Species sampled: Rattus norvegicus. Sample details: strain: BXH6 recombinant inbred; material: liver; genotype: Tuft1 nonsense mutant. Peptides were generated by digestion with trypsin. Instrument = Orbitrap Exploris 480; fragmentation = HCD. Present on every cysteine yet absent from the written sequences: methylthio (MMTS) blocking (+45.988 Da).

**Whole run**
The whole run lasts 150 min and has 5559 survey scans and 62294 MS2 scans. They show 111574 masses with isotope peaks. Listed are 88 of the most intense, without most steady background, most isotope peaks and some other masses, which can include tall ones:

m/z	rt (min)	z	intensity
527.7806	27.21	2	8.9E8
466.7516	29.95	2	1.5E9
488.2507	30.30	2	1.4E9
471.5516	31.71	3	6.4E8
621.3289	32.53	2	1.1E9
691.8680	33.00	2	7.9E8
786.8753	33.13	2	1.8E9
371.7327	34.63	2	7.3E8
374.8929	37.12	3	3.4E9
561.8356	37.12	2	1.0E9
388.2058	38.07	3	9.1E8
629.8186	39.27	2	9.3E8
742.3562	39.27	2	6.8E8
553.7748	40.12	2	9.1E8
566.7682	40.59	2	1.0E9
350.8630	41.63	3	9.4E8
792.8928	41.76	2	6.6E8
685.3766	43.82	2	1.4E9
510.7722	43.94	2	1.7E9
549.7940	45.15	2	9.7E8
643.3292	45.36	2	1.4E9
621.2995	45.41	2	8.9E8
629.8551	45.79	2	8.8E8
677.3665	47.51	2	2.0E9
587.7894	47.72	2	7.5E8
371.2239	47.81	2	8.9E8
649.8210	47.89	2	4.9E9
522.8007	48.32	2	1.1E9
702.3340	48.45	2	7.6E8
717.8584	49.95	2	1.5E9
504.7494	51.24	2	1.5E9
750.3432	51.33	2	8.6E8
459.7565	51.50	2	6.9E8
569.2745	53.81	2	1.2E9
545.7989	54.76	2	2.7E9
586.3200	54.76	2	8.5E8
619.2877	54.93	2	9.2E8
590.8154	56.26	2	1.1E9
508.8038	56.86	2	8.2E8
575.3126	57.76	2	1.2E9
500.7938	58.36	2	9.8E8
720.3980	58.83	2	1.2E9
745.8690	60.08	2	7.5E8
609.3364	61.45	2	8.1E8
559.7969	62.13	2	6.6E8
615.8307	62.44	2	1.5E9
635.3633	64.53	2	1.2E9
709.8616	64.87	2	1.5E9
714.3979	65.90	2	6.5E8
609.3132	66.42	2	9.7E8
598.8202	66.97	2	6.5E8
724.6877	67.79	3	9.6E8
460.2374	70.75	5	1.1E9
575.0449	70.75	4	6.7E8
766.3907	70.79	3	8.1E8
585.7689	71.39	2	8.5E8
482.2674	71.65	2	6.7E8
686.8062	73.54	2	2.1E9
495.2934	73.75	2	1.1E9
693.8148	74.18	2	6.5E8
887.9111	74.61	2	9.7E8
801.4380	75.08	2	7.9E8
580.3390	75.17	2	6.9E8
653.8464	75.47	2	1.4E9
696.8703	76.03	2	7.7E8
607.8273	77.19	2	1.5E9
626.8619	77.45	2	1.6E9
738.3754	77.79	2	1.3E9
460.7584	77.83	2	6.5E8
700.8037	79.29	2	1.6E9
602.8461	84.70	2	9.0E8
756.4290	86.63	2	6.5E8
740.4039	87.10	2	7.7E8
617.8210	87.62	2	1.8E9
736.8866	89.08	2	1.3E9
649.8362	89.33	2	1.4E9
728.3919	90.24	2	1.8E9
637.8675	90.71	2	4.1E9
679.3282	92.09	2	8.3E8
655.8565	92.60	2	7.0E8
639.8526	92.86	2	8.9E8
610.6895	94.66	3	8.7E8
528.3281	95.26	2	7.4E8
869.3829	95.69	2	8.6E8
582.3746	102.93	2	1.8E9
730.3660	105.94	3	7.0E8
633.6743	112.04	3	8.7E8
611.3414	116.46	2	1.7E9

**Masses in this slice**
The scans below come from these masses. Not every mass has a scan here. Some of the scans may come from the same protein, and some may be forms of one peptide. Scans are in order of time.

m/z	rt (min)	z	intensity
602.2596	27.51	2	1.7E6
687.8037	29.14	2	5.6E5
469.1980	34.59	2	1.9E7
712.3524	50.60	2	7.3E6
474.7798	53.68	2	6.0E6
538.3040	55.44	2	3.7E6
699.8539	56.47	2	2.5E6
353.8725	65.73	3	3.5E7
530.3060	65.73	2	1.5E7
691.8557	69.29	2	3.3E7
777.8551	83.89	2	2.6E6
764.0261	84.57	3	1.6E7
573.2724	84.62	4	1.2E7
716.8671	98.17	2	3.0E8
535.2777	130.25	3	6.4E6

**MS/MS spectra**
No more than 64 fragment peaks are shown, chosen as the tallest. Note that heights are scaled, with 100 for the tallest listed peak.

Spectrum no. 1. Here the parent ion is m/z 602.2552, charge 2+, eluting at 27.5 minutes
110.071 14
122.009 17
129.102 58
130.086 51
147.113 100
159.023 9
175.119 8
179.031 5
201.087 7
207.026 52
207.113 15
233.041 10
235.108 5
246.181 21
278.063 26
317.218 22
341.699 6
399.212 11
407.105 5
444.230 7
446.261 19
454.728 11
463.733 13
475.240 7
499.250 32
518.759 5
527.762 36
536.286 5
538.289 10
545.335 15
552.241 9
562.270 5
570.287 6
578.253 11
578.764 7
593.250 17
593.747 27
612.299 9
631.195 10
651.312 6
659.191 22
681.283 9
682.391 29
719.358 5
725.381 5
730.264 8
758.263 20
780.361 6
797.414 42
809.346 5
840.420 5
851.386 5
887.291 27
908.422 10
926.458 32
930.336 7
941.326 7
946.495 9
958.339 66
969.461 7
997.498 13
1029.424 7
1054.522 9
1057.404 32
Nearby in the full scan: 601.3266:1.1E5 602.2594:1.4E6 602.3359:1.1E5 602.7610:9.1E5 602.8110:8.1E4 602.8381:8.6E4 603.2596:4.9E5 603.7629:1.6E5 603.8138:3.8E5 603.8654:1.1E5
Suggested sequence: CGAEDHVEAVK, 90%
Matched peaks:
m/z 147.113: y1
m/z 958.339: b9
m/z 129.102: y1-H2O
m/z 207.026: b2
m/z 130.086: y1-NH3
m/z 797.414: y7
m/z 527.762: y10++
m/z 499.250: y9++
m/z 1057.404: b10
m/z 926.458: y8
m/z 682.391: y6
m/z 593.747: p-NH3++
m/z 278.063: b3
m/z 317.218: y3
m/z 659.191: b6
m/z 246.181: y2
m/z 758.263: b7
m/z 446.261: y4
m/z 122.009: a1
m/z 593.250: p-H2O++
m/z 545.335: y5
m/z 110.071: immonium H
m/z 463.733: y8++
m/z 997.498: y9
m/z 399.212: y7++
m/z 454.728: y8-H2O++
m/z 631.195: a6
m/z 1054.522: y10
m/z 730.264: a7
m/z 201.087: AE internal
m/z 341.699: y6++
m/z 179.031: a2
m/z 407.105: b4
m/z 518.759: y10-H2O++

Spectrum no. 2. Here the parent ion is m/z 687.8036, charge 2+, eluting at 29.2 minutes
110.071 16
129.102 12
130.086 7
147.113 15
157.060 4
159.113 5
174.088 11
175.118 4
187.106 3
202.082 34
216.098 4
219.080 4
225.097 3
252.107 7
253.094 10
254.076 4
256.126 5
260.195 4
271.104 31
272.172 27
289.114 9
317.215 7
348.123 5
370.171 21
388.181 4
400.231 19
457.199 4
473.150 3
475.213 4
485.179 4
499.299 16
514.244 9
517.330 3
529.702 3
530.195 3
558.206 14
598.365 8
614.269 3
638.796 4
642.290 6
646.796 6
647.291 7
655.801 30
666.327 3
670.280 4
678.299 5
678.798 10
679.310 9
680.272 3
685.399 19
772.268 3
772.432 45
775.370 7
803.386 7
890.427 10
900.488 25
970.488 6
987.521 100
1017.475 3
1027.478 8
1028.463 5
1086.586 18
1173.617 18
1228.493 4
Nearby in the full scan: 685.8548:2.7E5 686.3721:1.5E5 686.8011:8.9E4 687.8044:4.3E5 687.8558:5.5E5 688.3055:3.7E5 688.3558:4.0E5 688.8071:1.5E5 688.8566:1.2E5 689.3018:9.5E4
Suggested sequence: M(ox)AEHSHCSLGLK, 99%
Matched peaks:
m/z 655.801: p-CH4SO++
m/z 110.071: immonium H
m/z 147.113: y1
m/z 558.206: b10++
m/z 129.102: y1-H2O
m/z 890.427: y8
m/z 678.798: p-H2O++
m/z 514.244: y9++
m/z 1027.478: y9
m/z 803.386: y7
m/z 130.086: y1-NH3
m/z 317.215: y3
m/z 348.123: b3
m/z 219.080: b2
m/z 1228.493: b11
m/z 485.179: b4
m/z 260.195: y2
m/z 666.327: y6
m/z 473.150: b8++
m/z 529.702: b9++
m/z 517.330: y5
Another precursor seems to contribute: NSSVSQSSVVQPR, 2+, precursor 687.86. Ions: y1 175.118, b2 202.082, y2 272.172, b3 289.114, b4 388.181, y3 400.231, b5 475.213, y4 499.299, y5 598.365, y6 685.399, y7 772.432, y8 900.488, y9 987.521, y10 1086.586, y11 1173.617

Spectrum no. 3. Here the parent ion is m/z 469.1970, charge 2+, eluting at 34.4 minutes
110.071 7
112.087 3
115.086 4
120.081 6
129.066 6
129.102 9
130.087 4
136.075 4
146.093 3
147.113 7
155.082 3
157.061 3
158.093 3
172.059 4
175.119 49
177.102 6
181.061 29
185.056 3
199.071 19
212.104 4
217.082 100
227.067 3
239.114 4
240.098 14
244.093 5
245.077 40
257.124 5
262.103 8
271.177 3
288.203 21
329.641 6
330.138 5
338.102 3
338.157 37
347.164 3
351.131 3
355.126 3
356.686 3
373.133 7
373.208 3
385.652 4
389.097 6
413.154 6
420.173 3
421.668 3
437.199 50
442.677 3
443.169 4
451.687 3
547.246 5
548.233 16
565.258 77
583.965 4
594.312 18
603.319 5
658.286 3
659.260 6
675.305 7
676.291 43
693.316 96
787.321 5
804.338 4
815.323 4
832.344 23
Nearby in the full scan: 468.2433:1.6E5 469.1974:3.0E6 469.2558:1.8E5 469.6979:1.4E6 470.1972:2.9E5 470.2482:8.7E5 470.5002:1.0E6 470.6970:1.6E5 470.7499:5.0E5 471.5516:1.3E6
Suggested sequence: DEQQCLR, 99%
Matched peaks:
m/z 217.082: a2
m/z 693.316: y5
m/z 565.258: y4
m/z 437.199: y3
m/z 175.119: y1
m/z 676.291: y5-NH3
m/z 245.077: b2
m/z 288.203: y2
m/z 548.233: y4-NH3
m/z 373.133: b3
m/z 547.246: y4-H2O
m/z 257.124: QQ internal
m/z 355.126: b3-H2O
m/z 271.177: y2-NH3
m/z 227.067: b2-H2O
m/z 112.087: immonium R-NH3
m/z 158.093: y1-NH3
m/z 347.164: y5++
m/z 420.173: y3-NH3

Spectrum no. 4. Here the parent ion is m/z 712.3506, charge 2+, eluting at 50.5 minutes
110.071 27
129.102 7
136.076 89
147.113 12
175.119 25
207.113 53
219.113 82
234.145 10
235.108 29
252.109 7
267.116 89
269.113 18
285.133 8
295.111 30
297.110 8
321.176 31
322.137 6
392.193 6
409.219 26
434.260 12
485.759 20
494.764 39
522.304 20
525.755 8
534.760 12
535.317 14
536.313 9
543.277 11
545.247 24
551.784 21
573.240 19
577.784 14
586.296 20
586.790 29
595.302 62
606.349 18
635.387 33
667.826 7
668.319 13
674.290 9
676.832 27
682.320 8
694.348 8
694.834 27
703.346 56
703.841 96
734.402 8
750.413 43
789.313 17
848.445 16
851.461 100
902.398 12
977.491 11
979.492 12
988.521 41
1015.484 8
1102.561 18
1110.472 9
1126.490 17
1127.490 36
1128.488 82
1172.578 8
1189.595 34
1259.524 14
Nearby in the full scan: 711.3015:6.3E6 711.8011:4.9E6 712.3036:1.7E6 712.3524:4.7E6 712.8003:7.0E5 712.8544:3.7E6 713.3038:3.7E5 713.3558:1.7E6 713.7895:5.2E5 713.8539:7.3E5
Suggested sequence: AYSNHTDIISFR, 99%
Matched peaks:
m/z 851.461: y7
m/z 703.841: p-NH3++
m/z 136.076: immonium Y
m/z 595.302: y10++
m/z 703.346: p-H2O++
m/z 207.113: a2
m/z 750.413: y6
m/z 988.521: y8
m/z 494.764: y8++
m/z 1189.595: y10
m/z 635.387: y5
m/z 235.108: b2
m/z 586.790: y10-NH3++
m/z 676.832: y11++
m/z 110.071: immonium H
m/z 409.219: y3
m/z 175.119: y1
m/z 545.247: a5
m/z 551.784: y9++
m/z 485.759: y8-H2O++
m/z 586.296: y10-H2O++
m/z 522.304: y4
m/z 573.240: b5
m/z 1102.561: y9
m/z 789.313: b7
m/z 668.319: y11-NH3++
m/z 902.398: b8
m/z 543.277: y9-NH3++
m/z 674.290: b6
m/z 1015.484: b9
m/z 1172.578: y10-NH3
m/z 667.826: y11-H2O++
m/z 252.109: NH internal
m/z 392.193: y3-NH3
m/z 322.137: b3
Another precursor seems to contribute: YMCENQATISSK, 2+, precursor 710.80. Ions: y1 147.113, y2 234.145, b2 295.111, y3 321.176, y4 434.260, y6 606.349, y7 734.402, y8 848.445, y9 977.491, y10 1126.490

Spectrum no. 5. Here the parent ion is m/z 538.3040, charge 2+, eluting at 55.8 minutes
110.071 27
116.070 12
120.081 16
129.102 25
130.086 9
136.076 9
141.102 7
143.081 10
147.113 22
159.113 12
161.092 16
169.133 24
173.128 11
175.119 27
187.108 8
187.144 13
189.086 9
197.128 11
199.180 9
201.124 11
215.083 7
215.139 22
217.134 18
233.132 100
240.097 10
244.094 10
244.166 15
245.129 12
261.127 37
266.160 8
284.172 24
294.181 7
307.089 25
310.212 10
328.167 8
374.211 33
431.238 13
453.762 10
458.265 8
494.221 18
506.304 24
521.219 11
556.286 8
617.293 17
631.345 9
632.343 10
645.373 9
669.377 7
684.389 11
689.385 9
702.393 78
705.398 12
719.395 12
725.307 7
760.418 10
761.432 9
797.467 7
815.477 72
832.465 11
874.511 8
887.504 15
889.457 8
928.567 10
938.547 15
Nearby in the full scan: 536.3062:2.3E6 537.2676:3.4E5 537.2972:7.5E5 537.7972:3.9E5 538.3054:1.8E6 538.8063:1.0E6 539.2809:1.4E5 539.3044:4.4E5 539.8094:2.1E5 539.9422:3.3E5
Suggested sequence: M(ox)LIGTIFHK, 99%
Matched peaks:
m/z 233.132: a2
m/z 702.393: y6
m/z 815.477: y7
m/z 261.127: b2
m/z 374.211: b3
m/z 110.071: immonium H
m/z 129.102: y1-H2O
m/z 506.304: p-CH4SO++
m/z 284.172: y2
m/z 215.139: TI internal
m/z 147.113: y1
m/z 120.081: immonium F
m/z 187.144: TI-CO internal
m/z 684.389: y6-H2O
m/z 197.128: b2-CH4SO
m/z 928.567: y8
m/z 310.212: b3-CH4SO
m/z 130.086: y1-NH3
m/z 266.160: y2-H2O
m/z 797.467: y7-H2O

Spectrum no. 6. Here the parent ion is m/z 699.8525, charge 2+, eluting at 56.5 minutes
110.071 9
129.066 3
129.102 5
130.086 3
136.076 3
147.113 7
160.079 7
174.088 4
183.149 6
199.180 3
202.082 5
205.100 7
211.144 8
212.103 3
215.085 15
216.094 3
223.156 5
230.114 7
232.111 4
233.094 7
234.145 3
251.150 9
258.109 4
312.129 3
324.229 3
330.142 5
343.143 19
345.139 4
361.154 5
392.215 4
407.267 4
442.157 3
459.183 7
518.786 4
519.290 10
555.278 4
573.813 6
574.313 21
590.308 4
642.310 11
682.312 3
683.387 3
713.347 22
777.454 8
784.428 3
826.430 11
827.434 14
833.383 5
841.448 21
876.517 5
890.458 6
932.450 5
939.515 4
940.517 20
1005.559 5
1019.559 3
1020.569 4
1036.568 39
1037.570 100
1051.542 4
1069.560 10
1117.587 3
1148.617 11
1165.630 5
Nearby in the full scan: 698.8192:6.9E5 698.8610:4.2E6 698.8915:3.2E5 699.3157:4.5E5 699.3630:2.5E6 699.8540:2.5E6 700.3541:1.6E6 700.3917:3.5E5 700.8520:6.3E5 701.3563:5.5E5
Suggested sequence: NSQEVGTYM(ox)LLK, 99%
Matched peaks:
m/z 841.448: y7
m/z 940.517: y8
m/z 1069.560: y9
m/z 777.454: y7-CH4SO
m/z 147.113: y1
m/z 459.183: b4
m/z 330.142: b3
m/z 876.517: y8-CH4SO
m/z 1005.559: y9-CH4SO
m/z 129.102: y1-H2O
m/z 202.082: b2
m/z 590.308: y10-H2O++
m/z 174.088: a2
m/z 1051.542: y9-H2O
m/z 130.086: y1-NH3
m/z 442.157: b4-NH3
m/z 312.129: b3-H2O
m/z 136.076: immonium Y
m/z 784.428: y6
Another precursor seems to contribute: MTQPLIASYSASK, 2+, precursor 698.86. Ions: b2 233.094, y2 234.145, b3 361.154, y4 392.215, y5 555.278, y6 642.310, y7 713.347, y8 826.430, y9 939.515, y10 1036.568

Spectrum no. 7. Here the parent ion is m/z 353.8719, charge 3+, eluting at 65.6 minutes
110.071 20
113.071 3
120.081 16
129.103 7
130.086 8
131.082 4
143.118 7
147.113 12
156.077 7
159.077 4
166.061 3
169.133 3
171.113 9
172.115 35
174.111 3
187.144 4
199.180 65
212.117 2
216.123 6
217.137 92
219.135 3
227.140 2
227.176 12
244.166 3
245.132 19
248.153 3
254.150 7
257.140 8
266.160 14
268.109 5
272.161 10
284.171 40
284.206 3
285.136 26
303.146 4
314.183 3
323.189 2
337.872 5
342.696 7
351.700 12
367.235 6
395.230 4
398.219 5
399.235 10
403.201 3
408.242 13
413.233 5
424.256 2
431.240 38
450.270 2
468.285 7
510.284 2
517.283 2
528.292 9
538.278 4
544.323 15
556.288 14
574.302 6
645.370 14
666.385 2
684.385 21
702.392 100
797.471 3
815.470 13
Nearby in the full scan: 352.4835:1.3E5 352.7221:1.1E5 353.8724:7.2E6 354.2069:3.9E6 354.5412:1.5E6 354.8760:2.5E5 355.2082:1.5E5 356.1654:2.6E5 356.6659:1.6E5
Compared with scan 5, this peptide measures about 16.00 Da lighter. Shared peaks include scan 5's y1, y2, y6 and y7. Shifted by that mass: scan 5's b2 to 245.132.
Suggested sequence: MLIGTIFHK, 99%
Matched peaks:
m/z 702.392: y6
m/z 217.137: a2
m/z 199.180: LI-CO internal
m/z 284.171: y2
m/z 431.240: y3
m/z 285.136: FH internal
m/z 684.385: y6-H2O
m/z 110.071: immonium H
m/z 245.132: b2
m/z 120.081: immonium F
m/z 544.323: y4
m/z 266.160: y2-H2O
m/z 645.370: y5
m/z 408.242: y7++
m/z 815.470: y7
m/z 351.700: y6++
m/z 147.113: y1
m/z 227.176: LI internal
m/z 272.161: IGT internal
m/z 399.235: y7-H2O++
m/z 171.113: IG internal
m/z 130.086: y1-NH3
m/z 257.140: FH-CO internal
m/z 143.118: IG-CO internal
m/z 129.103: y1-H2O
m/z 342.696: y6-H2O++
m/z 254.150: IGT-H2O internal
m/z 216.123: y3++
m/z 398.219: IFH internal
m/z 159.077: GT internal
m/z 131.082: GT-CO internal
m/z 797.471: y7-H2O
m/z 314.183: y5-H2O++
m/z 323.189: y5++

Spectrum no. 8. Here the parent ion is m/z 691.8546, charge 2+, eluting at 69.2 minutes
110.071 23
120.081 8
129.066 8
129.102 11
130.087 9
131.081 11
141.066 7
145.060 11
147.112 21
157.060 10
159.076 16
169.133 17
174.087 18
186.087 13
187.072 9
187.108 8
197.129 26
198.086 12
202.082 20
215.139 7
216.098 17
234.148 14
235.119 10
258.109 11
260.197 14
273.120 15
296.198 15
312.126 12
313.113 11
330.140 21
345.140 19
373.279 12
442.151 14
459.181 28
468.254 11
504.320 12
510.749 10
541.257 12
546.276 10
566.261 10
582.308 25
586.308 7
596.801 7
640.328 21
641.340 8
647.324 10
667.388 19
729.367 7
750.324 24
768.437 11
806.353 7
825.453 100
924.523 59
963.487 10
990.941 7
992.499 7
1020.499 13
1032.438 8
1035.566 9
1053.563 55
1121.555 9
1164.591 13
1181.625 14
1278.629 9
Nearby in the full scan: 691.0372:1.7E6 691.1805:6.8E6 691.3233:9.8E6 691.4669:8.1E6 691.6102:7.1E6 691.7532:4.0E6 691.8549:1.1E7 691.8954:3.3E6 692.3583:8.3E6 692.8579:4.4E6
Against scan 6, the neutral mass is about 16.00 Da lighter. Recurring here: scan 6's b2, b3, b4 and y1. Moved by the same mass: that scan's y6 to 768.437, y7 to 825.453, y8 to 924.523, y9 to 1053.563.
Suggested sequence: NSQEVGTYMLLK, 99%
Matched peaks:
m/z 825.453: y7
m/z 924.523: y8
m/z 1053.563: y9
m/z 459.181: b4
m/z 582.308: y10-H2O++
m/z 330.140: b3
m/z 147.112: y1
m/z 202.082: b2
m/z 345.140: SQE internal
m/z 667.388: y5
m/z 174.087: a2
m/z 216.098: SQ internal
m/z 159.076: GT internal
m/z 1181.625: y10
m/z 442.151: b4-NH3
m/z 260.197: y2
m/z 1164.591: y10-NH3
m/z 312.126: b3-H2O
m/z 373.279: y3
m/z 198.086: SQ-H2O internal
m/z 504.320: y4
m/z 131.081: GT-CO internal
m/z 258.109: QE internal
m/z 768.437: y6
m/z 129.102: y1-H2O
m/z 313.113: b3-NH3
m/z 1035.566: y9-H2O
m/z 130.087: y1-NH3
m/z 141.066: GT-H2O internal

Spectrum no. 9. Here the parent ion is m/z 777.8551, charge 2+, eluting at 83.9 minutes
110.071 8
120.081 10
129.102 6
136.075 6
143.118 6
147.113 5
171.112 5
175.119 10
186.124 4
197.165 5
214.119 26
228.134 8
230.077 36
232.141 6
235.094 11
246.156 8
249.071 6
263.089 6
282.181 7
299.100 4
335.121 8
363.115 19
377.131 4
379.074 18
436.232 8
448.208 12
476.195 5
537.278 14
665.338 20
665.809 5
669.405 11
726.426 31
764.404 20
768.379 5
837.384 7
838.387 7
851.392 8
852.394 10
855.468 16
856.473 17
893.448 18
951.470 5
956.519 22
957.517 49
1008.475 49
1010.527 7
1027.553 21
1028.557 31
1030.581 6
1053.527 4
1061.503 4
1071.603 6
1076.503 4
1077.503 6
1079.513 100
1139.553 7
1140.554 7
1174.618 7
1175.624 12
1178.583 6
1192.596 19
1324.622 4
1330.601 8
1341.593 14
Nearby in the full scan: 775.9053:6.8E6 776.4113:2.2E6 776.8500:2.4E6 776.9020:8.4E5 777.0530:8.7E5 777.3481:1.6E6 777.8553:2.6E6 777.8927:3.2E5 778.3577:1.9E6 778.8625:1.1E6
Suggested sequence: GGVCIADEVQTGFGR, 99%
Matched peaks:
m/z 1079.513: y10
m/z 1008.475: y9
m/z 214.119: b3
m/z 665.338: y6
m/z 764.404: y7
m/z 1192.596: y11
m/z 363.115: b4
m/z 893.448: y8
m/z 1341.593: y12
m/z 537.278: y5
m/z 448.208: a5
m/z 235.094: CI-CO internal
m/z 175.119: y1
m/z 120.081: immonium F
m/z 335.121: a4
m/z 228.134: VQ internal
m/z 436.232: y4
m/z 263.089: CI internal
m/z 249.071: VC internal
m/z 232.141: y2
m/z 476.195: b5
m/z 186.124: a3
m/z 1061.503: y10-H2O

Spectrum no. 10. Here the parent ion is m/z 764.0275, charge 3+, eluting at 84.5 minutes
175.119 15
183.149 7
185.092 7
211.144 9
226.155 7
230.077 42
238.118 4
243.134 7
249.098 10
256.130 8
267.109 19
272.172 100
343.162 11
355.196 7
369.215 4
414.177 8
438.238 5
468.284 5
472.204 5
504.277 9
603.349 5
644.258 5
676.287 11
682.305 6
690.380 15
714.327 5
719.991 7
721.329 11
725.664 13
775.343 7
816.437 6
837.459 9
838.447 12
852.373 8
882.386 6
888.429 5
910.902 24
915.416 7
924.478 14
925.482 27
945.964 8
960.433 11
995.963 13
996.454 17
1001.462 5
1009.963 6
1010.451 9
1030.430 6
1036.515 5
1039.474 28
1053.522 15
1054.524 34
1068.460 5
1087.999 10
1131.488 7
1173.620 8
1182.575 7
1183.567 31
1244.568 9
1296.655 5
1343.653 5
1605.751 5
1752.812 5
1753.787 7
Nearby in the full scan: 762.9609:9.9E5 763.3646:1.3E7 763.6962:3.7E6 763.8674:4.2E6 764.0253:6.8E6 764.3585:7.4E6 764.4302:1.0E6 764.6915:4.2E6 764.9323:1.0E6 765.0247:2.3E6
Suggested sequence: EHFDFVLTSEAVGCPKPDPR, 90%
Matched peaks:
m/z 272.172: y2
m/z 267.109: b2
m/z 175.119: y1
m/z 249.098: b2-H2O
m/z 414.177: b3
m/z 915.416: y8
m/z 775.343: b6
m/z 438.238: PKPD internal
m/z 888.429: b7
Another precursor seems to contribute: DNLEESFSVSELR, 2+, precursor 762.86. Ions: b2 230.077, b3 343.162, b4 472.204, y4 504.277, y5 603.349, y6 690.380, y8 924.478, y9 1053.522

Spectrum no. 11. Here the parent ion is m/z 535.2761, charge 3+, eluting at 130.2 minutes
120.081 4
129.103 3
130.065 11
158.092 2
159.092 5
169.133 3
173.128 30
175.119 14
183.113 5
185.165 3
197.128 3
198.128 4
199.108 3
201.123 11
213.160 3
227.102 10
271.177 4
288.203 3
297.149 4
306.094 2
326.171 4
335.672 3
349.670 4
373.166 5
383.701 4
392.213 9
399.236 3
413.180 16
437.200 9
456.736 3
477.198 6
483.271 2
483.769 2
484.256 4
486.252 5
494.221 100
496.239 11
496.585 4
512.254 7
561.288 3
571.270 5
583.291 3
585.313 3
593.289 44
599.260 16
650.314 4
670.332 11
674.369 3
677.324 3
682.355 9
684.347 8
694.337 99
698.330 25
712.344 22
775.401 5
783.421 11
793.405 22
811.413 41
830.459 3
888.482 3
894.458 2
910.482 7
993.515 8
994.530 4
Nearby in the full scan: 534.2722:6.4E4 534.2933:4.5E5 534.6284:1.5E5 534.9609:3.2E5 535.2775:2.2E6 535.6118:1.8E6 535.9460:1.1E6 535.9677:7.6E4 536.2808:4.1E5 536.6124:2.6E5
Suggested sequence: VPEWWLVTVGCIR, 99%
Matched peaks:
m/z 494.221: y4
m/z 694.337: y6
m/z 593.289: y5
m/z 811.413: b6
m/z 173.128: VT-CO internal
m/z 698.330: b5
m/z 712.344: PEWWL internal
m/z 793.405: y7
m/z 599.260: PEWW internal
m/z 413.180: PEW internal
m/z 175.119: y1
m/z 201.123: VT internal
m/z 783.421: a6
m/z 670.332: a5
m/z 227.102: PE internal
m/z 437.200: y3
m/z 993.515: b8-H2O
m/z 910.482: b7
m/z 512.254: b4
m/z 477.198: y4-NH3
m/z 159.092: immonium W
m/z 775.401: y7-H2O
m/z 183.113: VT-H2O internal
m/z 486.252: WWL internal
m/z 373.166: WW internal
m/z 484.256: a4
m/z 297.149: y5++
m/z 326.171: b3
m/z 271.177: y2-NH3
m/z 185.165: LV-CO internal
m/z 197.128: b2
m/z 169.133: a2
m/z 888.482: y8-H2O
m/z 199.108: PE-CO internal
m/z 288.203: y2
m/z 213.160: LV internal
m/z 399.236: WLV internal
m/z 306.094: VGC internal
m/z 158.092: y1-NH3

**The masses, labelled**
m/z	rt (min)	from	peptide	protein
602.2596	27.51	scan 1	CGAEDHVEAVK	Aarsd1
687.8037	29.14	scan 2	M(ox)AEHSHCSLGLK	Acsm2
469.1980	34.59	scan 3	DEQQCLR	Tm7sf2
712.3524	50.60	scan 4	AYSNHTDIISFR	Agxt2
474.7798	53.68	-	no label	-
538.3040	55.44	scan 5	M(ox)LIGTIFHK	Pon3
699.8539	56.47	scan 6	NSQEVGTYM(ox)LLK	Agxt2
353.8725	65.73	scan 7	MLIGTIFHK	Pon3
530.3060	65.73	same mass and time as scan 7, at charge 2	MLIGTIFHK	Pon3
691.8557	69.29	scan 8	NSQEVGTYMLLK	Agxt2
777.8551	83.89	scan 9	GGVCIADEVQTGFGR	Agxt2
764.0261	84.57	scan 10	EHFDFVLTSEAVGCPKPDPR	Hdhd3
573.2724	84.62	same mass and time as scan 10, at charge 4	EHFDFVLTSEAVGCPKPDPR	Hdhd3
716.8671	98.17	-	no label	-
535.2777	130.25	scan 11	VPEWWLVTVGCIR	Acsm1

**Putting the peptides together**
- Scans 4, 6, 8 and 9: 3 peptides of Alanine--glyoxylate aminotransferase 2, mitochondrial (Agxt2, Q64565). These scans cover residues 181-192, 312-326 and 404-415 of its 512 residues.